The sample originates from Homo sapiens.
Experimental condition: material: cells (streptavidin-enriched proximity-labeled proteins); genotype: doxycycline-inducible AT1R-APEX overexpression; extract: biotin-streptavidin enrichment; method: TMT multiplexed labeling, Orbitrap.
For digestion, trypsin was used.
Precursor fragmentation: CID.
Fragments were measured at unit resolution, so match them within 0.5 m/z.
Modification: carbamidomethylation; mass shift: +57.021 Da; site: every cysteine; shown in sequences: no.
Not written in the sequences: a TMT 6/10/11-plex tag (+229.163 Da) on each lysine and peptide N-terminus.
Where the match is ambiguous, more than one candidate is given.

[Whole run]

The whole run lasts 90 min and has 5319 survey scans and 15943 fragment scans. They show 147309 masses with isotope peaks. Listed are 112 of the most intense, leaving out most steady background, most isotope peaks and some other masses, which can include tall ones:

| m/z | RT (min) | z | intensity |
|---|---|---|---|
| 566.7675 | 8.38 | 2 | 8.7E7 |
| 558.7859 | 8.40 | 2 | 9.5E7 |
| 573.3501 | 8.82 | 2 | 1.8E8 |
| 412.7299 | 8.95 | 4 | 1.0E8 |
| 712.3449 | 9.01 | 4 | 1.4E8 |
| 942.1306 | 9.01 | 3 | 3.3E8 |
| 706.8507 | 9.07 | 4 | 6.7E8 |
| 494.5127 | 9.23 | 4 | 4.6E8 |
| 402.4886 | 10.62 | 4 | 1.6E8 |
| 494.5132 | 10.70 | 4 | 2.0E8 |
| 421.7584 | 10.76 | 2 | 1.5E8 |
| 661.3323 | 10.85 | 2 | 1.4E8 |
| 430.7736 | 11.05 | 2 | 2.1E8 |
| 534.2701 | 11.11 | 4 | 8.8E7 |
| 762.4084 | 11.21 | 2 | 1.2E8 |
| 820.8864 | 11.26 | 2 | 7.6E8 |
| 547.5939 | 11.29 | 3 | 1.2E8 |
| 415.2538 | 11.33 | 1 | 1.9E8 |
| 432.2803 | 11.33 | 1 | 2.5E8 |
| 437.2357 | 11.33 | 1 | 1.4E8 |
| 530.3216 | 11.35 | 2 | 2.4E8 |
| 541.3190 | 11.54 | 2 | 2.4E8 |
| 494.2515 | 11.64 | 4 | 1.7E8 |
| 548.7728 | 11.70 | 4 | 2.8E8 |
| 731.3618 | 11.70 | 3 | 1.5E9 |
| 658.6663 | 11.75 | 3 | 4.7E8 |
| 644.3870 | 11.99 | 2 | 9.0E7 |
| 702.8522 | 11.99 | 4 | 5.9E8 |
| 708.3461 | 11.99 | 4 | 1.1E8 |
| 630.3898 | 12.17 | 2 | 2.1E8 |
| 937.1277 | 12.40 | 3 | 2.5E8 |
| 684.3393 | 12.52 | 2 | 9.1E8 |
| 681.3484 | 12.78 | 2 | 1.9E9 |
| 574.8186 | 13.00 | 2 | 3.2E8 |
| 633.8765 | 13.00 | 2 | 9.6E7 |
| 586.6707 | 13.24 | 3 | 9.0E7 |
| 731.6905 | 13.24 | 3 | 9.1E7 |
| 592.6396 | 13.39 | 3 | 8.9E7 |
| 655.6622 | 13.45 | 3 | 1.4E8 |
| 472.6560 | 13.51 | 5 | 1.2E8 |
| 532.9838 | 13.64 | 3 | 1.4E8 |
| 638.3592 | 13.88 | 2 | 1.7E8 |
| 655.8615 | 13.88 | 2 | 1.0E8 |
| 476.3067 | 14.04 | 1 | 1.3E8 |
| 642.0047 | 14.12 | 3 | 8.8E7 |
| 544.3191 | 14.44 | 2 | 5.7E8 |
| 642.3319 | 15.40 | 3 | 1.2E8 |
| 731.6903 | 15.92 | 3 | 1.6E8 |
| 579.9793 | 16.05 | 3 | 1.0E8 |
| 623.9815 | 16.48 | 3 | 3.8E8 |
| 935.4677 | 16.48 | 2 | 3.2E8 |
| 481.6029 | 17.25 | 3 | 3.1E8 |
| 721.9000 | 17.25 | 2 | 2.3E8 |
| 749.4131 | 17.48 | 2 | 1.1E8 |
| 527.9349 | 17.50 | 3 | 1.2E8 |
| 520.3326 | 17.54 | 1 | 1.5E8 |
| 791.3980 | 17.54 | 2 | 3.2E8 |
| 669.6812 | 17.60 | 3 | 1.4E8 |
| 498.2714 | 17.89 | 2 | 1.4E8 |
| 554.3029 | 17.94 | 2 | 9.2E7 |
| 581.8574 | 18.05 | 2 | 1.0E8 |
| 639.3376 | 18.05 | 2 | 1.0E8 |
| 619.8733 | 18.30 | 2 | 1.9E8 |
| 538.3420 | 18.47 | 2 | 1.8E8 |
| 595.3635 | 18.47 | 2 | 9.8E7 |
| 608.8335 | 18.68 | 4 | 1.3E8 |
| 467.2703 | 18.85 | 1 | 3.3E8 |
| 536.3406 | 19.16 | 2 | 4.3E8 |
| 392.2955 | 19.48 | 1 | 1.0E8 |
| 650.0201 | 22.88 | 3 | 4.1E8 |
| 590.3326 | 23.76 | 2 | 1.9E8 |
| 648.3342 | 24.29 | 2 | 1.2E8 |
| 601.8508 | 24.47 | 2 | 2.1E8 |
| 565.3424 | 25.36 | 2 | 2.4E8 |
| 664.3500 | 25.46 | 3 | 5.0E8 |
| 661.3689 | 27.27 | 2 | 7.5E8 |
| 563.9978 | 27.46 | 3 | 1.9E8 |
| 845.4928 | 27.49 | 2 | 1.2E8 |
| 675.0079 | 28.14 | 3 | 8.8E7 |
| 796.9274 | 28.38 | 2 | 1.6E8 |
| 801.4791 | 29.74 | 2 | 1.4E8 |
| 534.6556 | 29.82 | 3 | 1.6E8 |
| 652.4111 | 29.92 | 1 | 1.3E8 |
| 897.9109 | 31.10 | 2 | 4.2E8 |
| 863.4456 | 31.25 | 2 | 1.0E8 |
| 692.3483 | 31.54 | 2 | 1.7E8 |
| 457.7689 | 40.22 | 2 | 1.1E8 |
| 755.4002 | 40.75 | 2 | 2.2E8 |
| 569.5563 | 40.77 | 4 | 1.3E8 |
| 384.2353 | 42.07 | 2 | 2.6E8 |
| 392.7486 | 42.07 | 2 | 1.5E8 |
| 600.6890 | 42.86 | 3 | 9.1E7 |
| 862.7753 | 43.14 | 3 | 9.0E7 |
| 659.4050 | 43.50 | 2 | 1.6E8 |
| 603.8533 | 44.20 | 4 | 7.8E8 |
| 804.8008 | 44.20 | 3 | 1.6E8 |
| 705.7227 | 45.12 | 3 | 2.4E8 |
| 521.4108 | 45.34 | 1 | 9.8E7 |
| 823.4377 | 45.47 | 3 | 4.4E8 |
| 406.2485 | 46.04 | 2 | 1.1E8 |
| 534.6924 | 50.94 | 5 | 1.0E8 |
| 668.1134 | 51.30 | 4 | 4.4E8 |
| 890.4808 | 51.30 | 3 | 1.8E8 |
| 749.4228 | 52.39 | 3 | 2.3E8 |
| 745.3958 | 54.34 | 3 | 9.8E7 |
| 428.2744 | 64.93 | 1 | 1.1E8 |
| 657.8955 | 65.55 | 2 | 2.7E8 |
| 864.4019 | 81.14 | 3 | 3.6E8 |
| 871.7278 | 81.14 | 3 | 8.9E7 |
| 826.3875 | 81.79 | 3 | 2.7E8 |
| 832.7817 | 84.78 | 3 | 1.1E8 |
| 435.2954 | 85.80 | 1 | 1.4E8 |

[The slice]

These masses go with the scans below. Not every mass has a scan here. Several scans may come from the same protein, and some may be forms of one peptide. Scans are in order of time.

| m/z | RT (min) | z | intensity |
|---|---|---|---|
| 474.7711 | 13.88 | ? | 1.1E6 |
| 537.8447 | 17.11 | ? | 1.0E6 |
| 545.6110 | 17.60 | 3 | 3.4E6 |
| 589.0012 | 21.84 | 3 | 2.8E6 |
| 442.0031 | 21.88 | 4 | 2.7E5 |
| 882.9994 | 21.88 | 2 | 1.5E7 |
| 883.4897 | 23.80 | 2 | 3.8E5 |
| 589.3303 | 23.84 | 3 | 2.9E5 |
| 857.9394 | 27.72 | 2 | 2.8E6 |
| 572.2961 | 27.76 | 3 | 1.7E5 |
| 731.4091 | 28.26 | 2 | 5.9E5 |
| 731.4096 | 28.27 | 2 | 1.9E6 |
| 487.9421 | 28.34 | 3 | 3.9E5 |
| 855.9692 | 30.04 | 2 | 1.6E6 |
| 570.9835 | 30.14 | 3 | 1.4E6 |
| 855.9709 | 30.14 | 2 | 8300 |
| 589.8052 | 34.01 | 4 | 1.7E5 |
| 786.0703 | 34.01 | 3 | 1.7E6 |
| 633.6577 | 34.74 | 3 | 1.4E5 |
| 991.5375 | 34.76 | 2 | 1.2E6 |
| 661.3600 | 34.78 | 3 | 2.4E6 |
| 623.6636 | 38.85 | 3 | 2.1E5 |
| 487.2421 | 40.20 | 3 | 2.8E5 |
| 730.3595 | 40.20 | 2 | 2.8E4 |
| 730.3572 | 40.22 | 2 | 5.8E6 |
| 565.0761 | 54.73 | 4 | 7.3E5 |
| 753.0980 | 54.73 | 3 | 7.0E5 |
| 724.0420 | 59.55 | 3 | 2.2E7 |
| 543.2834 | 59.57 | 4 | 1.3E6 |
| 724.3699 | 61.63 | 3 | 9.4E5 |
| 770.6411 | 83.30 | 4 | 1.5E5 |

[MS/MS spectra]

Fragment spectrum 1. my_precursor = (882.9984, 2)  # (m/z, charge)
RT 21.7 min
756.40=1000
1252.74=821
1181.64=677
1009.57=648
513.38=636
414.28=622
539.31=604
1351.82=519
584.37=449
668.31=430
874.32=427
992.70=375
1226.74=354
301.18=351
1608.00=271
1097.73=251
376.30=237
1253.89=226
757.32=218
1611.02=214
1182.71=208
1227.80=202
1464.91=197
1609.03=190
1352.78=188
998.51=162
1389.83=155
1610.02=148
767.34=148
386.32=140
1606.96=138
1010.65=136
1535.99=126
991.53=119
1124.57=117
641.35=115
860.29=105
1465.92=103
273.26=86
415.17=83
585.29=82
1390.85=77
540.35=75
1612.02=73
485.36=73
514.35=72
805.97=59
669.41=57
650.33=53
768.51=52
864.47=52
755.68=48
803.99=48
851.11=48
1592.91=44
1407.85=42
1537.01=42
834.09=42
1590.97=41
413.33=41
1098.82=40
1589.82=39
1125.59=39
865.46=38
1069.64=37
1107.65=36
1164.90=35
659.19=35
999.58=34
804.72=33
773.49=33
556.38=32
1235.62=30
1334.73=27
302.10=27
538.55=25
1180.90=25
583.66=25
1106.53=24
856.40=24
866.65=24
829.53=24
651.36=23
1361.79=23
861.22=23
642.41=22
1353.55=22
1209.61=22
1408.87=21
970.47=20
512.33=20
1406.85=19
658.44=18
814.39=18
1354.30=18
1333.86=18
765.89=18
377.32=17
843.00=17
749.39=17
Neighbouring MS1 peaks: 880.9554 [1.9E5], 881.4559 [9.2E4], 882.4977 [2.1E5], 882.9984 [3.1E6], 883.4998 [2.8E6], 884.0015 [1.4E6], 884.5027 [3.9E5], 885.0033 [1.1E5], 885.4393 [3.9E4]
Identified fragments: [(376.30, "y1"), (539.31, "y2"), (668.31, "y3"), (767.34, "y4"), (1009.57, "y6"), (1124.57, "y7"), (1181.64, "y8"), (1252.74, "y9"), (1351.82, "y10"), (1464.91, "y11"), (301.18, "b1"), (414.28, "b2"), (513.38, "b3"), (584.37, "b4"), (641.35, "b5"), (756.40, "b6"), (998.51, "b8"), (1097.73, "b9"), (1226.74, "b10"), (1389.83, "b11"), (650.33, "y3-H2O"), (864.47, "y5-NH3"), (991.53, "y6-H2O"), (1106.53, "y7-H2O"), (1107.65, "y7-NH3"), (1235.62, "y9-NH3"), (1334.73, "y10-NH3"), (1209.61, "b10-NH3"), (273.26, "a1"), (386.32, "a2"), (485.36, "a3"), (556.38, "a4"), (1069.64, "a9"), (1361.79, "a11"), (874.32, "precursor-H2O^2+"), (377.32, "y1 iso1"), (415.17, "b2 iso1"), (514.35, "b3 iso1"), (540.35, "y2 iso1"), (585.29, "b4 iso1"), (642.41, "b5 iso1"), (669.41, "y3 iso1"), (757.32, "b6 iso1"), (768.51, "y4 iso1"), (865.46, "y5-NH3 iso1"), (999.58, "b8 iso1"), (1010.65, "y6 iso1"), (1098.82, "b9 iso1"), (1125.59, "y7 iso1"), (1182.71, "y8 iso1"), (1227.80, "b10 iso1"), (1253.89, "y9 iso1"), (1352.78, "y10 iso1"), (1390.85, "b11 iso1"), (1465.92, "y11 iso1")]
Call: AIVAGDQNVEYK (prob. 0.99)

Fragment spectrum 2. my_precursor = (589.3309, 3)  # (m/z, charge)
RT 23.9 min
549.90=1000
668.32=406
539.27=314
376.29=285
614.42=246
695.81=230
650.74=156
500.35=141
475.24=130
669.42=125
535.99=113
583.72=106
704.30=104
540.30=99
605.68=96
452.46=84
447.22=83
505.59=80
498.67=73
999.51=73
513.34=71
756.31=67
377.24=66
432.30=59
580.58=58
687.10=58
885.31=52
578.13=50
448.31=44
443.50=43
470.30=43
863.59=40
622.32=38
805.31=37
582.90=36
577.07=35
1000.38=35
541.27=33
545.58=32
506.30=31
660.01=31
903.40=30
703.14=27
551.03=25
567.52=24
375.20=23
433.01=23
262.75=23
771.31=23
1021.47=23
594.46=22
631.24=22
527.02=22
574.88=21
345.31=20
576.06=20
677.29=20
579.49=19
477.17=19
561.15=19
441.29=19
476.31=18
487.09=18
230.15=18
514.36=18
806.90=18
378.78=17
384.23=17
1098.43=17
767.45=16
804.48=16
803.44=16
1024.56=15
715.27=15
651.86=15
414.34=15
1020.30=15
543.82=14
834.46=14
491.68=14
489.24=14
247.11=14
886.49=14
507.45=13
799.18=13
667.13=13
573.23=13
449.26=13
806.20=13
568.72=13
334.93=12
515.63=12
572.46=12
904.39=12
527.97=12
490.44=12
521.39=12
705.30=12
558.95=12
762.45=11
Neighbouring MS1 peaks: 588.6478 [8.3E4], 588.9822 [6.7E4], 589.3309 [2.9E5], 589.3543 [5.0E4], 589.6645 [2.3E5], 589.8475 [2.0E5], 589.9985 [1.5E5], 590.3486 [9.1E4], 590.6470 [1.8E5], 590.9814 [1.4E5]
Relative to scan 1, the neutral mass is about 0.99 Da heavier. The peaks in common include scan 1's b3, b6, y1, y2 and y3.
Identified fragments: [(376.29, "y1"), (539.27, "y2"), (668.32, "y3"), (513.34, "b3"), (756.31, "b6"), (999.51, "b8"), (500.35, "b8^2+"), (549.90, "b9^2+"), (614.42, "b10^2+"), (695.81, "b11^2+"), (377.24, "y1 iso1"), (514.36, "b3 iso1"), (540.30, "y2 iso1"), (669.42, "y3 iso1"), (1000.38, "b8 iso1")]
Call: AIVAGDQ(+0.98)NVEYK (prob. 0.95)

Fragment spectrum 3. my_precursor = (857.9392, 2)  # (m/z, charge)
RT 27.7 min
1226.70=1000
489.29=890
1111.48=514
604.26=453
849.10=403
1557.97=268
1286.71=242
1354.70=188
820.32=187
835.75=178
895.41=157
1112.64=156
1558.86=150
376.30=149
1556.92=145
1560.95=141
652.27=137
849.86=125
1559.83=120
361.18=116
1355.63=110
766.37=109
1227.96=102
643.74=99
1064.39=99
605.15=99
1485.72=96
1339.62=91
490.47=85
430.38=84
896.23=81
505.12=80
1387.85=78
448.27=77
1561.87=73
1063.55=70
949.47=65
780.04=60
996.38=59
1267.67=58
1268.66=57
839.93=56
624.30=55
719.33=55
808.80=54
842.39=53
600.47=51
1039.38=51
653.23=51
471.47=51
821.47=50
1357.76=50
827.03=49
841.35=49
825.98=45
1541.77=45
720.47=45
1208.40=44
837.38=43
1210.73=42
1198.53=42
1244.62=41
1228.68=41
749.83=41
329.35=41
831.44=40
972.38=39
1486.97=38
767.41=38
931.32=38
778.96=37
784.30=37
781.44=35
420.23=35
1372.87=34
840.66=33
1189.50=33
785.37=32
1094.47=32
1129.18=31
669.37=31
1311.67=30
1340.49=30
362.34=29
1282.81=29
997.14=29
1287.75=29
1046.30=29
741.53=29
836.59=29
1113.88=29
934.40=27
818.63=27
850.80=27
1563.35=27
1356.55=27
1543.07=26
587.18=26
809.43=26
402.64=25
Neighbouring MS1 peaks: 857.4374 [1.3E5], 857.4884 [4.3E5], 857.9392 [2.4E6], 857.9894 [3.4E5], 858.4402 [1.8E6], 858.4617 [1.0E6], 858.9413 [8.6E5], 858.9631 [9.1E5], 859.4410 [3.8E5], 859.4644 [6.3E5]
Identified fragments: [(376.30, "y1"), (489.29, "y2"), (604.26, "y3"), (719.33, "y4"), (820.32, "y5"), (949.47, "y6"), (1063.55, "y7"), (1210.73, "y8"), (1267.67, "y9"), (1354.70, "y10"), (361.18, "b1"), (448.27, "b2"), (652.27, "b4"), (766.37, "b5"), (895.41, "b6"), (996.38, "b7"), (1111.48, "b8"), (1226.70, "b9"), (1339.62, "b10"), (1094.47, "b8-NH3"), (1208.40, "b9-H2O"), (420.23, "a2"), (624.30, "a4"), (1198.53, "a9"), (849.10, "precursor-H2O^2+"), (362.34, "b1 iso1"), (490.47, "y2 iso1"), (605.15, "y3 iso1"), (653.23, "b4 iso1"), (767.41, "b5 iso1"), (821.47, "y5 iso1"), (896.23, "b6 iso1"), (1112.64, "b8 iso1"), (1268.66, "y9 iso1"), (1340.49, "b10 iso1"), (1355.63, "y10 iso1")]
Call: MSGFNETDDLK (prob. 0.99)

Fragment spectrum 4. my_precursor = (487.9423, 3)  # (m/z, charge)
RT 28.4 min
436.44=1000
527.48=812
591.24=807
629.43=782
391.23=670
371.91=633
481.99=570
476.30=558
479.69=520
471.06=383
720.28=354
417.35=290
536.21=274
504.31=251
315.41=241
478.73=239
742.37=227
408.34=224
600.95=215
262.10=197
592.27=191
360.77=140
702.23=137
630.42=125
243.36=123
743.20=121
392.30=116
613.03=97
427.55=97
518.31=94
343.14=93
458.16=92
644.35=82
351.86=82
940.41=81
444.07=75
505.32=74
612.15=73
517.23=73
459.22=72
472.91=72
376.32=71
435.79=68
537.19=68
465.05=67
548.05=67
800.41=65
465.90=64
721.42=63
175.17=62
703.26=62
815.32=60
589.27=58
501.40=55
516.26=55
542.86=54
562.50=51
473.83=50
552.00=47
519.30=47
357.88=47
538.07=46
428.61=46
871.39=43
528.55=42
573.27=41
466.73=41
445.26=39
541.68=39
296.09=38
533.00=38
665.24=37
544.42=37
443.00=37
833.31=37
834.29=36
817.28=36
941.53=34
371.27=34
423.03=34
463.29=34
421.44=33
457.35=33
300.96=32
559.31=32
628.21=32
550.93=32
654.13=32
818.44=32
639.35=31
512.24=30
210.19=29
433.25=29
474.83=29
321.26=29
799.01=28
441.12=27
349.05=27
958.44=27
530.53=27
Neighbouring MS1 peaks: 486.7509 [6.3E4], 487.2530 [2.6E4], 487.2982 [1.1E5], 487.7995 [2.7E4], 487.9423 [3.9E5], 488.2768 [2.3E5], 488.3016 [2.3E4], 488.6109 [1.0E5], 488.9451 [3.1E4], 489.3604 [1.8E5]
Identified fragments: [(175.17, "y1"), (262.10, "y2"), (391.23, "y3"), (504.31, "y4"), (591.24, "y5"), (296.09, "y5^2+"), (720.28, "y6"), (360.77, "y6^2+"), (833.31, "y7"), (417.35, "y7^2+"), (343.14, "b1"), (629.43, "b4"), (742.37, "b5"), (371.91, "b5^2+"), (871.39, "b6"), (436.44, "b6^2+"), (958.44, "b7"), (479.69, "b7^2+"), (536.21, "b8^2+"), (600.95, "b9^2+"), (644.35, "b10^2+"), (351.86, "y6-H2O^2+"), (408.34, "y7-H2O^2+"), (527.48, "b8-H2O^2+"), (481.99, "precursor-H2O^3+"), (392.30, "y3 iso1"), (505.32, "y4 iso1"), (592.27, "y5 iso1"), (630.42, "b4 iso1"), (721.42, "y6 iso1"), (743.20, "b5 iso1")]
Call: ITGQLESLESR (prob. 0.99)

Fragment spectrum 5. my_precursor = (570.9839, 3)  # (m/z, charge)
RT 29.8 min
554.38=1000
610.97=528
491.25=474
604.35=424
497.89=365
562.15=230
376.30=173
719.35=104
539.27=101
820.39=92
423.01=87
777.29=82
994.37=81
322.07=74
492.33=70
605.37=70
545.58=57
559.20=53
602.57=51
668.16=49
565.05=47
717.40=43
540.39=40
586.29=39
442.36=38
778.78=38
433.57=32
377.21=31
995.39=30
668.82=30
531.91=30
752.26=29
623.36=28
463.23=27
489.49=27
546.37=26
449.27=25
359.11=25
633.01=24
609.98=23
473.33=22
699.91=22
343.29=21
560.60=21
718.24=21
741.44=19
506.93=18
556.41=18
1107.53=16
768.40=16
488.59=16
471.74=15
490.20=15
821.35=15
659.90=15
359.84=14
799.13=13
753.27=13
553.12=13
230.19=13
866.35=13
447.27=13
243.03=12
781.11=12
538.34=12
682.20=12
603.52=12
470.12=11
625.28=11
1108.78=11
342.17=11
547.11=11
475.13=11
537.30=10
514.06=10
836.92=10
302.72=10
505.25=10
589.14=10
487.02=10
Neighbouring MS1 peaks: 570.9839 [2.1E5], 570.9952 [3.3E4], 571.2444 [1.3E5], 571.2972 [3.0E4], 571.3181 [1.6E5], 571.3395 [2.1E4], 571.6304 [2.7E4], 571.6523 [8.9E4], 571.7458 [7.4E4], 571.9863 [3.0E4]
Identified fragments: [(376.30, "y1"), (491.25, "y2"), (604.35, "y3"), (717.40, "y4"), (423.01, "y5^2+"), (562.15, "y7^2+"), (752.26, "b4"), (433.57, "b5^2+"), (994.37, "b6"), (497.89, "b6^2+"), (554.38, "b7^2+"), (610.97, "b8^2+"), (473.33, "y2-H2O"), (586.29, "y3-H2O"), (377.21, "y1 iso1"), (492.33, "y2 iso1"), (605.37, "y3 iso1"), (718.24, "y4 iso1"), (753.27, "b4 iso1"), (995.39, "b6 iso1")]
Call: EETYNQLLDK (prob. 0.99)

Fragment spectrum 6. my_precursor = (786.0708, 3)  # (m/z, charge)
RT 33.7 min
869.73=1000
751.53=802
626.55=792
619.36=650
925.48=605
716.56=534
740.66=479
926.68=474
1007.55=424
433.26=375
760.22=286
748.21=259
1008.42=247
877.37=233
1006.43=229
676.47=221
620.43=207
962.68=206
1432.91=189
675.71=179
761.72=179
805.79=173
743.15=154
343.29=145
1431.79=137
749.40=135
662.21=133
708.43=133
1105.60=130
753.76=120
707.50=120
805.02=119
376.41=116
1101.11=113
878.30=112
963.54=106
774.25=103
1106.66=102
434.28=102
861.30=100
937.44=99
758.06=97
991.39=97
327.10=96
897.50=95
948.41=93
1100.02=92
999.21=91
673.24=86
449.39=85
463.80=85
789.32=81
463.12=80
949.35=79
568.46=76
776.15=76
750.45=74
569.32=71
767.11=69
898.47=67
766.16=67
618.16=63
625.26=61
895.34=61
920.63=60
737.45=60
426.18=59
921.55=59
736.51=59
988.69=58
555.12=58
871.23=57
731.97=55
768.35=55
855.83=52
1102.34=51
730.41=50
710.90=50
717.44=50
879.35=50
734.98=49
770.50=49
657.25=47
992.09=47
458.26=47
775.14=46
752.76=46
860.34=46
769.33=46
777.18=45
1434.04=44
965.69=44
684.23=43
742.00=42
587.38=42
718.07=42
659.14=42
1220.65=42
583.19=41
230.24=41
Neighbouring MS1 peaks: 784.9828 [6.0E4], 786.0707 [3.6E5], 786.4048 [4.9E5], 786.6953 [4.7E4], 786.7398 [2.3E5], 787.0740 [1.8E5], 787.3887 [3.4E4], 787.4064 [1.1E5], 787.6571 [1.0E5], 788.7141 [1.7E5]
Identified fragments: [(433.26, "y2"), (619.36, "y3"), (877.37, "y5"), (1006.43, "y6"), (1105.60, "y7"), (1220.65, "y8"), (1431.79, "y10"), (716.56, "y10^2+"), (1007.55, "y15^2+"), (343.29, "b1"), (568.46, "b3"), (625.26, "b4"), (925.48, "b6"), (626.55, "b9^2+"), (675.71, "b10^2+"), (740.66, "b11^2+"), (805.02, "b12^2+"), (869.73, "b13^2+"), (962.68, "b14^2+"), (991.39, "b15^2+"), (730.41, "y4-H2O"), (707.50, "y10-H2O^2+"), (770.50, "b5-H2O"), (897.50, "a6"), (434.28, "y2 iso1"), (620.43, "y3 iso1"), (878.30, "y5 iso1"), (1106.66, "y7 iso1")]
Call: LPQGYHPNDVEEEWGK (prob. 0.99)

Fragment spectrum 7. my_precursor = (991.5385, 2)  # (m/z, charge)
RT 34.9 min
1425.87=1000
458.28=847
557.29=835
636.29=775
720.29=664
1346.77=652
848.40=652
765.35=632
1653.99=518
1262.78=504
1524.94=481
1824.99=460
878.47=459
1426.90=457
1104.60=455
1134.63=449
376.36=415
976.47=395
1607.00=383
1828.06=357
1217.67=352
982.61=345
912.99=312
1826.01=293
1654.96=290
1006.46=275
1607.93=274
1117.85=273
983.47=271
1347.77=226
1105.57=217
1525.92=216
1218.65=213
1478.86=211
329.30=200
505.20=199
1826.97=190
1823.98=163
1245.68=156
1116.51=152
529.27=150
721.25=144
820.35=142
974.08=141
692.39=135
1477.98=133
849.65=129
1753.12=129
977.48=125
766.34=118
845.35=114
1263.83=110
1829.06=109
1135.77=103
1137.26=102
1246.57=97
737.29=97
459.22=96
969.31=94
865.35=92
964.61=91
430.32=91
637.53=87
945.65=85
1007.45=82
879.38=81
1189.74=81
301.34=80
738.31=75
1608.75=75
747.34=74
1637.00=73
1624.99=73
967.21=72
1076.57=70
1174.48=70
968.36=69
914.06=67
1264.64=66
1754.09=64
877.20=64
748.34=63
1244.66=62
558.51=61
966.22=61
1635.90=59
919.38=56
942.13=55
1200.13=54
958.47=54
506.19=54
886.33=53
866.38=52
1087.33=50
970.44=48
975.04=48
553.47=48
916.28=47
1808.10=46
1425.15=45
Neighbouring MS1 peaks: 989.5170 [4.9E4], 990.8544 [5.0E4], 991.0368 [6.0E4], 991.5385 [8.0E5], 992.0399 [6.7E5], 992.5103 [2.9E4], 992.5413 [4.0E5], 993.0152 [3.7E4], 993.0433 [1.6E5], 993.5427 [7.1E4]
Identified fragments: [(376.36, "y1"), (505.20, "y2"), (636.29, "y3"), (765.35, "y4"), (878.47, "y5"), (1006.46, "y6"), (1134.63, "y7"), (1262.78, "y8"), (1425.87, "y9"), (1524.94, "y10"), (1653.99, "y11"), (329.30, "b1"), (458.28, "b2"), (557.29, "b3"), (720.29, "b4"), (848.40, "b5"), (976.47, "b6"), (1104.60, "b7"), (1217.67, "b8"), (1346.77, "b9"), (1477.98, "b10"), (1607.00, "b11"), (747.34, "y4-H2O"), (1116.51, "y7-H2O"), (1244.66, "y8-H2O"), (1245.68, "y8-NH3"), (1635.90, "y11-H2O"), (1637.00, "y11-NH3"), (958.47, "b6-H2O"), (301.34, "a1"), (430.32, "a2"), (529.27, "a3"), (692.39, "a4"), (820.35, "a5"), (1076.57, "a7"), (1189.74, "a8"), (982.61, "precursor-H2O^2+"), (459.22, "b2 iso1"), (506.19, "y2 iso1"), (721.25, "b4 iso1"), (766.34, "y4 iso1"), (879.38, "y5 iso1"), (977.48, "b6 iso1"), (1007.45, "y6 iso1"), (1105.57, "b7 iso1"), (1135.77, "y7 iso1"), (1218.65, "b8 iso1"), (1246.57, "y8-NH3 iso1"), (1263.83, "y8 iso1"), (1347.77, "b9 iso1"), (1426.90, "y9 iso1"), (1525.92, "y10 iso1"), (1607.93, "b11 iso1"), (1654.96, "y11 iso1")]
Call: VEVYQQQIEMEK (prob. 0.99)

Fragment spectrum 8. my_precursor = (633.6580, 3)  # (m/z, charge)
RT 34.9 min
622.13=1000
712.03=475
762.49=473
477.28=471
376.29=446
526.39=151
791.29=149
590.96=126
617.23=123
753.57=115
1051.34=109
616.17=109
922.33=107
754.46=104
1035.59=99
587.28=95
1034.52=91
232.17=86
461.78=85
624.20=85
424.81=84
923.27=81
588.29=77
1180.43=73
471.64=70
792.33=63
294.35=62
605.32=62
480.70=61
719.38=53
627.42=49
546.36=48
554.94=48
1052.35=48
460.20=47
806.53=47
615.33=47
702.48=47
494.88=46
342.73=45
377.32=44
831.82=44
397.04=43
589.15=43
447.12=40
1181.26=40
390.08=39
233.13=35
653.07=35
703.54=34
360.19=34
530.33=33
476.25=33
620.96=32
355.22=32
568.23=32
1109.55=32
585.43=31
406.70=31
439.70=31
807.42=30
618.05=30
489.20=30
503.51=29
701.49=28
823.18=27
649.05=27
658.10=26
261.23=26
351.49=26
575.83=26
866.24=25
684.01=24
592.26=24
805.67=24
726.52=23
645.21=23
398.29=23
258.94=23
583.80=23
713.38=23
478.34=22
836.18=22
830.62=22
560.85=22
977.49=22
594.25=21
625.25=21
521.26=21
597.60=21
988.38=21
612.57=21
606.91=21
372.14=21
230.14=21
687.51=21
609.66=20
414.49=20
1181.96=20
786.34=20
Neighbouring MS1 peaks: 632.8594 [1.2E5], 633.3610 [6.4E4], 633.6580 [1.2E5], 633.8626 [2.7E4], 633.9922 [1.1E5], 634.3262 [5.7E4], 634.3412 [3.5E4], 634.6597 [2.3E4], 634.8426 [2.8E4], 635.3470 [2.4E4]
Identified fragments: [(376.29, "y1"), (477.28, "y2"), (605.32, "y3"), (719.38, "y4"), (424.81, "y5^2+"), (977.49, "y6"), (791.29, "b5"), (922.33, "b6"), (461.78, "b6^2+"), (1051.34, "b7"), (526.39, "b7^2+"), (1180.43, "b8"), (590.96, "b8^2+"), (712.03, "b10^2+"), (762.49, "b11^2+"), (753.57, "b11-H2O^2+"), (616.17, "a4"), (587.28, "b3 or y3-H2O"), (377.32, "y1 iso1"), (478.34, "y2 iso1"), (792.33, "b5 iso1"), (923.27, "b6 iso1"), (1052.35, "b7 iso1"), (1181.26, "b8 iso1")]
Call: DIEGFMEENQTK (prob. 0.99)

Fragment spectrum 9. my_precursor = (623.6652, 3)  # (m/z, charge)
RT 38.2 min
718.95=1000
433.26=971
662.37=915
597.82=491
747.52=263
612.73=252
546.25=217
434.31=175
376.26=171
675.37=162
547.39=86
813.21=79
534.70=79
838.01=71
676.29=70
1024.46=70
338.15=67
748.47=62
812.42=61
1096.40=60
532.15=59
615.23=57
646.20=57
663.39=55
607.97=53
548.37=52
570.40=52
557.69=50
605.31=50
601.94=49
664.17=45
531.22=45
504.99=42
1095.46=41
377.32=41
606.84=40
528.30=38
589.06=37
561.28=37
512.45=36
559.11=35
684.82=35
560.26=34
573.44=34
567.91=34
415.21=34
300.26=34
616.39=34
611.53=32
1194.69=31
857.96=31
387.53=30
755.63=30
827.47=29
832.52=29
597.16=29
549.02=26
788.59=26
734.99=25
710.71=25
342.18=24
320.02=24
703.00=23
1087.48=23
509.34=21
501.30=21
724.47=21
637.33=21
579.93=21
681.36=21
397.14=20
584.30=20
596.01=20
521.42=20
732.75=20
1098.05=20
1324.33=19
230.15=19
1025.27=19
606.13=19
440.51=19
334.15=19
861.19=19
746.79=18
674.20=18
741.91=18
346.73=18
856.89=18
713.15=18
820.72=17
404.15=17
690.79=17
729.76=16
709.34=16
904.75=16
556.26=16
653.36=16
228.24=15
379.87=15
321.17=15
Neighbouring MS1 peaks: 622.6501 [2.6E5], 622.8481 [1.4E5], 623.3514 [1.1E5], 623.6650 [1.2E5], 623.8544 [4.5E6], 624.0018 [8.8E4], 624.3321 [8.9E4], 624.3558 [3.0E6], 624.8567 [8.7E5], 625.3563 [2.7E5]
Identified fragments: [(376.26, "y1"), (433.26, "y2"), (546.25, "y3"), (675.37, "y4"), (1024.46, "b6"), (1095.46, "b7"), (1194.69, "b8"), (597.82, "b8^2+"), (662.37, "b9^2+"), (718.95, "b10^2+"), (747.52, "b11^2+"), (528.30, "y3-H2O"), (827.47, "y6-H2O"), (377.32, "y1 iso1"), (434.31, "y2 iso1"), (547.39, "y3 iso1"), (676.29, "y4 iso1"), (1025.27, "b6 iso1")]
Call: LEN(+0.98)CNYAVELGK (prob. 0.85) / IENCN(+0.98)YAVELGK (prob. 0.05)

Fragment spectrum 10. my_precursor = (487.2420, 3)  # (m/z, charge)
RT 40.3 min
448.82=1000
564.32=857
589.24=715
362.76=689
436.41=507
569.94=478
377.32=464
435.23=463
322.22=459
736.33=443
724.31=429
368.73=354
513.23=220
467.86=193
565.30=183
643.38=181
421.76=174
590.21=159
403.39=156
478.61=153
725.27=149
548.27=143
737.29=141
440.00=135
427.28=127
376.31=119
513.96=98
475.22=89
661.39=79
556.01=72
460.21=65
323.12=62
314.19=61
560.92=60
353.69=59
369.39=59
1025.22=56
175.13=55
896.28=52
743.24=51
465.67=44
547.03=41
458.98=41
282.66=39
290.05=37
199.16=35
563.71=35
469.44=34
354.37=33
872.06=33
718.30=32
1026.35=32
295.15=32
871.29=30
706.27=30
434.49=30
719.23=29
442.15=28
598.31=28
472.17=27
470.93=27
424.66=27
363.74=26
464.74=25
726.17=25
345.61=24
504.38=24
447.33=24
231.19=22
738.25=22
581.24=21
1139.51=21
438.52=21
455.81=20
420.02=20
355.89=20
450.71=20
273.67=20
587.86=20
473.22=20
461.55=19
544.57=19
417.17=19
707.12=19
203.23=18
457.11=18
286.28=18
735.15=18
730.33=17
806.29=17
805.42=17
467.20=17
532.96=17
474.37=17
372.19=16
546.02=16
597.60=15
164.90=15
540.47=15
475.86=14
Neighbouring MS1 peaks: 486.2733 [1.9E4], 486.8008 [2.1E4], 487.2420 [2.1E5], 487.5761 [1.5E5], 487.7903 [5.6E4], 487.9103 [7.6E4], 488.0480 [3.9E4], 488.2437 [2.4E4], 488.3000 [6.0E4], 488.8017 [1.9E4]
Identified fragments: [(175.13, "y1"), (322.22, "y2"), (435.23, "y3"), (564.32, "y4"), (282.66, "y4^2+"), (724.31, "y5"), (362.76, "y5^2+"), (871.29, "y6"), (436.41, "y6^2+"), (460.21, "b2"), (589.24, "b3"), (736.33, "b4"), (368.73, "b4^2+"), (896.28, "b5"), (448.82, "b5^2+"), (513.23, "b6^2+"), (569.94, "b7^2+"), (643.38, "b8^2+"), (706.27, "y5-H2O"), (427.28, "y6-H2O^2+"), (718.30, "b4-H2O"), (590.21, "b3 iso1"), (725.27, "y5 iso1"), (737.29, "b4 iso1")]
Call: TEEFCEIFR (prob. 0.99)

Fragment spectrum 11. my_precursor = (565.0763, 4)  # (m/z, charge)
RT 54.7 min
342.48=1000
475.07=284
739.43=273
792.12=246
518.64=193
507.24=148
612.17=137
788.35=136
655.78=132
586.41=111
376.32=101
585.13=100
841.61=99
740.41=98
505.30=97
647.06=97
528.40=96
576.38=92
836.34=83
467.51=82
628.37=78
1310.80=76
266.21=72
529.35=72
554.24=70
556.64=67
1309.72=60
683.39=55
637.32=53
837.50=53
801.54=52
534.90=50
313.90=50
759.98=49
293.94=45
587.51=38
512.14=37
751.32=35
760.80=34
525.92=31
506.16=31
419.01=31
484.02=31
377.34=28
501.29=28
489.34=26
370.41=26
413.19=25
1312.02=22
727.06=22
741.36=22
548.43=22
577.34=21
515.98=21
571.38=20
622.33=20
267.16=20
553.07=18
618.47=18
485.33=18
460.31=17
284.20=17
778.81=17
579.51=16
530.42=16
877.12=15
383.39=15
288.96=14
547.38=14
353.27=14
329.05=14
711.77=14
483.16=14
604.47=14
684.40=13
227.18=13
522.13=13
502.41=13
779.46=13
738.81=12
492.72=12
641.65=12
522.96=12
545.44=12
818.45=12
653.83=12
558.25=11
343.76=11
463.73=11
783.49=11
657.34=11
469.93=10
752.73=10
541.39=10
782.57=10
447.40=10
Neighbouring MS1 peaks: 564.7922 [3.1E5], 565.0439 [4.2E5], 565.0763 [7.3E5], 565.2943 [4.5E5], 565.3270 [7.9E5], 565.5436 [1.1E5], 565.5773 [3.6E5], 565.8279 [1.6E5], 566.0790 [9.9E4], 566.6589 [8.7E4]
Identified fragments: [(376.32, "y1"), (489.34, "y2"), (586.41, "y3"), (683.39, "y4"), (342.48, "y4^2+"), (475.07, "y7^2+"), (518.64, "y8^2+"), (647.06, "y11^2+"), (759.98, "y13^2+"), (529.35, "b3"), (739.43, "b5"), (576.38, "b9^2+"), (612.17, "b10^2+"), (1309.72, "b11"), (655.78, "b11^2+"), (788.35, "b14^2+"), (836.34, "b15^2+"), (501.29, "a3"), (377.34, "y1 iso1"), (530.42, "b3 iso1"), (587.51, "y3 iso1"), (684.40, "y4 iso1"), (740.41, "b5 iso1")]
Call: ADIPLPEGEASPPAPPLK (prob. 0.99)

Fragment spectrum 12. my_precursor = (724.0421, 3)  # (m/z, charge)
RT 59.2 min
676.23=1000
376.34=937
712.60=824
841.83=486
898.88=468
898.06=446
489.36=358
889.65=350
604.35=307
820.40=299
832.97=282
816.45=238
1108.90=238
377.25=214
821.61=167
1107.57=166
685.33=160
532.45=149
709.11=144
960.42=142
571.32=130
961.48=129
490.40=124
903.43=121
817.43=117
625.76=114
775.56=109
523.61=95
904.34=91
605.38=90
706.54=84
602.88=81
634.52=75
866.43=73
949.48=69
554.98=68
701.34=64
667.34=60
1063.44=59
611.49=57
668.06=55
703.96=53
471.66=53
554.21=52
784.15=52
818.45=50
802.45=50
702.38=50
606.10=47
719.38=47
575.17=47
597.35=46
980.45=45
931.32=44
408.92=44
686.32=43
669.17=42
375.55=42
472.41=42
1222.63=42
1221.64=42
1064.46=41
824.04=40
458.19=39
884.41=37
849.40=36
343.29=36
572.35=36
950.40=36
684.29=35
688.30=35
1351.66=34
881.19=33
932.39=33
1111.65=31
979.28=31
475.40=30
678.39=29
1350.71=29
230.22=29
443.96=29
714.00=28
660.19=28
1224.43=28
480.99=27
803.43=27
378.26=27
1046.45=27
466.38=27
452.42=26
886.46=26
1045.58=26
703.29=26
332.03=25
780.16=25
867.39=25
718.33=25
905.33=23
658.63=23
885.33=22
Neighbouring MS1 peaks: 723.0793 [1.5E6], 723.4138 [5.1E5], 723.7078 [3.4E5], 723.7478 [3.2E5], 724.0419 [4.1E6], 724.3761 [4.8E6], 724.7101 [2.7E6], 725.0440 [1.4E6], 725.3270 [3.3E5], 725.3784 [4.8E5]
Relative to scan 3, this peptide measures about 455.24 Da heavier. Recurring here: that scan's y1, y2, y3, y4, y5, y6 and y7. Shifted by that mass: that scan's b1 to 816.45 (b5 here), b2 to 903.43 (b6 here), b4 to 1107.57 (b8 here), b5 to 1221.64 (b9 here), b6 to 1350.71 (b10 here).
Identified fragments: [(376.34, "y1"), (489.36, "y2"), (604.35, "y3"), (719.38, "y4"), (820.40, "y5"), (949.48, "y6"), (1063.44, "y7"), (532.45, "y7^2+"), (343.29, "b1"), (458.19, "b2"), (571.32, "b3"), (685.33, "b4"), (816.45, "b5"), (903.43, "b6"), (960.42, "b7"), (1107.57, "b8"), (1221.64, "b9"), (1350.71, "b10"), (676.23, "b10^2+"), (841.83, "b13^2+"), (898.06, "b14^2+"), (701.34, "y4-H2O"), (802.45, "y5-H2O"), (886.46, "b6-NH3"), (625.76, "y9-NH3^2+ or y9-H2O^2+"), (377.25, "y1 iso1"), (490.40, "y2 iso1"), (572.35, "b3 iso1"), (605.38, "y3 iso1"), (686.32, "b4 iso1"), (817.43, "b5 iso1"), (950.40, "y6 iso1"), (1064.46, "y7 iso1")]
Call: IDINMSGFNETDDLK (prob. 0.99)

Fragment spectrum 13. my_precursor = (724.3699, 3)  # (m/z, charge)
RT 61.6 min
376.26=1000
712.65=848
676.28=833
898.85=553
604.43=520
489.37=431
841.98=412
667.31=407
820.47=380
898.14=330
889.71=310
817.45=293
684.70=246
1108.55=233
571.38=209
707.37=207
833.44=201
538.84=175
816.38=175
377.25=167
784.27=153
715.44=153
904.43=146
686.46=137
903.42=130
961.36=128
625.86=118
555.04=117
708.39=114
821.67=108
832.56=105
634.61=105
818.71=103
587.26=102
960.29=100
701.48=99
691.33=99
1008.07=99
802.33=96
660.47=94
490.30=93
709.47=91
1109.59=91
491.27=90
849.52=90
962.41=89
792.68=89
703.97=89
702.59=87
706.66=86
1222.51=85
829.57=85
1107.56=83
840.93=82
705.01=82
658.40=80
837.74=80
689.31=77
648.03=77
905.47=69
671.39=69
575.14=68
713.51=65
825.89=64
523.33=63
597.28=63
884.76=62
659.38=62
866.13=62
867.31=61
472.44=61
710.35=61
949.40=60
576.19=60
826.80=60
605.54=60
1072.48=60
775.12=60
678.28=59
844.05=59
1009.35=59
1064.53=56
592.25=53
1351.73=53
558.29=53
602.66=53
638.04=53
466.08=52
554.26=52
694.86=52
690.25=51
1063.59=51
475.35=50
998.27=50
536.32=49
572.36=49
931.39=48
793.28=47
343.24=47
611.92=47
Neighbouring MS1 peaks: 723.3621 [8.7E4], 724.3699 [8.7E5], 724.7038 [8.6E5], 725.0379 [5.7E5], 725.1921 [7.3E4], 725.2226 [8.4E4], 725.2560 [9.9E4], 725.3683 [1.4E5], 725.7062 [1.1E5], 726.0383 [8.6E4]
Relative to scan 12, the neutral mass is about 0.98 Da heavier. Shared peaks include that scan's b3, b10^2+, b13^2+, y1, y2, y3, y5 and y7.
Identified fragments: [(376.26, "y1"), (489.37, "y2"), (604.43, "y3"), (820.47, "y5"), (475.35, "y6^2+"), (1063.59, "y7"), (634.61, "y9^2+"), (343.24, "b1"), (571.38, "b3"), (686.46, "b4"), (817.45, "b5"), (904.43, "b6"), (961.36, "b7"), (1108.55, "b8"), (555.04, "b8^2+"), (1222.51, "b9"), (611.92, "b9^2+"), (1351.73, "b10"), (676.28, "b10^2+"), (784.27, "b12^2+"), (841.98, "b13^2+"), (898.85, "b14^2+"), (667.31, "b10-H2O^2+"), (889.71, "b14-H2O^2+"), (658.40, "a4"), (377.25, "y1 iso1"), (490.30, "y2 iso1"), (572.36, "b3 iso1"), (605.54, "y3 iso1"), (821.67, "y5 iso1"), (905.47, "b6 iso1"), (962.41, "b7 iso1"), (1109.59, "b8 iso1")]
Call: IDIN(+0.98)MSGFNETDDLK (prob. 0.95)

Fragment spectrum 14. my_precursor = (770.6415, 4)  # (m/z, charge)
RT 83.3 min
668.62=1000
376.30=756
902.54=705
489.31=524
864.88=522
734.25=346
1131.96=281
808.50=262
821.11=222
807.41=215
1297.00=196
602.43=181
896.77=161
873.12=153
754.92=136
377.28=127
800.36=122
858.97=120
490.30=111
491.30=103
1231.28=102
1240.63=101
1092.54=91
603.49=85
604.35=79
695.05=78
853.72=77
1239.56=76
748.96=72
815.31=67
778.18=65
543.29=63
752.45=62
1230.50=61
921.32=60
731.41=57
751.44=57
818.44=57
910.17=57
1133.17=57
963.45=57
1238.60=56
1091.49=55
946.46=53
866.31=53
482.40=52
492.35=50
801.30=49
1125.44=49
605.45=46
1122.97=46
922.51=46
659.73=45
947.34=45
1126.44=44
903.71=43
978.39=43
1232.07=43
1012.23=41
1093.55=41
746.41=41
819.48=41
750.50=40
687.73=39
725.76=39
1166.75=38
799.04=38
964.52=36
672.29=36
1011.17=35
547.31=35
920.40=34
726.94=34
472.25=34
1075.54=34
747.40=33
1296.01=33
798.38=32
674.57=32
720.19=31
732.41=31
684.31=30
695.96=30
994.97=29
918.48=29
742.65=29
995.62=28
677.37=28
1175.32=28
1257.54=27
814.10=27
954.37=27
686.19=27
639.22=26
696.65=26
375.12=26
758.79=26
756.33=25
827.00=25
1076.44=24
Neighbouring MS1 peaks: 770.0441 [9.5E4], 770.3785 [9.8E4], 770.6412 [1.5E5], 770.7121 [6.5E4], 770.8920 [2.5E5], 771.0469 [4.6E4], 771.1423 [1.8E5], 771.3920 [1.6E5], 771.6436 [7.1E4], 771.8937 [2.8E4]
Identified fragments: [(376.30, "y1"), (489.31, "y2"), (602.43, "y3"), (731.41, "y4"), (818.44, "y5"), (873.12, "y12^2+"), (472.25, "b2"), (543.29, "b3"), (672.29, "b4"), (800.36, "b5"), (963.45, "b6"), (1092.54, "b7"), (864.88, "b12^2+"), (734.25, "y10^2+ or b10^2+"), (807.41, "y11^2+ or b11^2+"), (377.28, "y1 iso1"), (490.30, "y2 iso1"), (603.49, "y3 iso1"), (732.41, "y4 iso1"), (801.30, "b5 iso1"), (964.52, "b6 iso1"), (1093.55, "b7 iso1")]
Call: ELAEQYENEMFDYEQLSELLK (prob. 0.90)

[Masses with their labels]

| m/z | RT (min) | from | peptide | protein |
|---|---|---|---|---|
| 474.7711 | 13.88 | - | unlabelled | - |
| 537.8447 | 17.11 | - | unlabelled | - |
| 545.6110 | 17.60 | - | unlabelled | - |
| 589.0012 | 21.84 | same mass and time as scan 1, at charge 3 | AIVAGDQNVEYK | FHL1 |
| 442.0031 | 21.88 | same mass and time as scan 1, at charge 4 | AIVAGDQNVEYK | FHL1 |
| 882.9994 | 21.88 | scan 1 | AIVAGDQNVEYK | FHL1 |
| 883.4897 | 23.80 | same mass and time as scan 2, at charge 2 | AIVAGDQ(+0.98)NVEYK | FHL1 |
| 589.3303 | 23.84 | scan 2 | AIVAGDQ(+0.98)NVEYK | FHL1 |
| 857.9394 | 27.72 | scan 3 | MSGFNETDDLK | PLS3 |
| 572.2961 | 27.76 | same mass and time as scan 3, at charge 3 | MSGFNETDDLK | PLS3 |
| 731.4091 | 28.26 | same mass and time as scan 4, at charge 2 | ITGQLESLESR | MACF1 |
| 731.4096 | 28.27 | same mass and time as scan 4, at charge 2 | ITGQLESLESR | MACF1 |
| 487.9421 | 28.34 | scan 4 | ITGQLESLESR | MACF1 |
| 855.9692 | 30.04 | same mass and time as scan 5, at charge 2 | EETYNQLLDK | MACF1 |
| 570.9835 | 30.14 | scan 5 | EETYNQLLDK | MACF1 |
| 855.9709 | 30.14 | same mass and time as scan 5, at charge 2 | EETYNQLLDK | MACF1 |
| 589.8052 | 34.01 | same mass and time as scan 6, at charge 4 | LPQGYHPNDVEEEWGK | MACF1 |
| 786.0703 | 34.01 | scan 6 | LPQGYHPNDVEEEWGK | MACF1 |
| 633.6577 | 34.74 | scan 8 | DIEGFMEENQTK | MACF1 |
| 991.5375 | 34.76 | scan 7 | VEVYQQQIEMEK | MACF1 |
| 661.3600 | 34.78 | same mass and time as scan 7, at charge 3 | VEVYQQQIEMEK | MACF1 |
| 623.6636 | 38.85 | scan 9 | LEN(+0.98)CNYAVELGK (site uncertain) | PLS3 (or a close relative) |
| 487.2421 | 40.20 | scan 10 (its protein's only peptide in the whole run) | TEEFCEIFR | CAMKV (rests on one peptide) |
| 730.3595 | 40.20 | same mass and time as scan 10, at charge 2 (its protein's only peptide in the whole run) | TEEFCEIFR | CAMKV (rests on one peptide) |
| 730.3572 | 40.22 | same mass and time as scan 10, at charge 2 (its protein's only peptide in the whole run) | TEEFCEIFR | CAMKV (rests on one peptide) |
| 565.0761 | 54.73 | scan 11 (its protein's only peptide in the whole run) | ADIPLPEGEASPPAPPLK | ATP6V0A2 (rests on one peptide) |
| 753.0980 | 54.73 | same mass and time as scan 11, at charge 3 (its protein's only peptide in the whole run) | ADIPLPEGEASPPAPPLK | ATP6V0A2 (rests on one peptide) |
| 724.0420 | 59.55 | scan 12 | IDINMSGFNETDDLK | PLS3 |
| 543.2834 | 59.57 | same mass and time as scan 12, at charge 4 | IDINMSGFNETDDLK | PLS3 |
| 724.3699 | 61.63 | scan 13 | IDIN(+0.98)MSGFNETDDLK | PLS3 |
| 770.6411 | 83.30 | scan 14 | ELAEQYENEMFDYEQLSELLK | DOCK1 |

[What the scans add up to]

- Scans 3, 9, 12 and 13: 3 peptides of Plastin-3 (PLS3, P13797). These scans cover residues 321-335 and 460-471 of its 630 residues. 1 of the peptides could also come from a close relative.
- Scans 4, 5, 6, 7 and 8: 5 peptides of Microtubule-actin cross-linking factor 1, isoforms 1/2/3/4/5 (MACF1, Q9UPN3). These scans cover residues 392-407, 3679-3690, 5423-5433, 6161-6172 and 6386-6395 of its 7388 residues.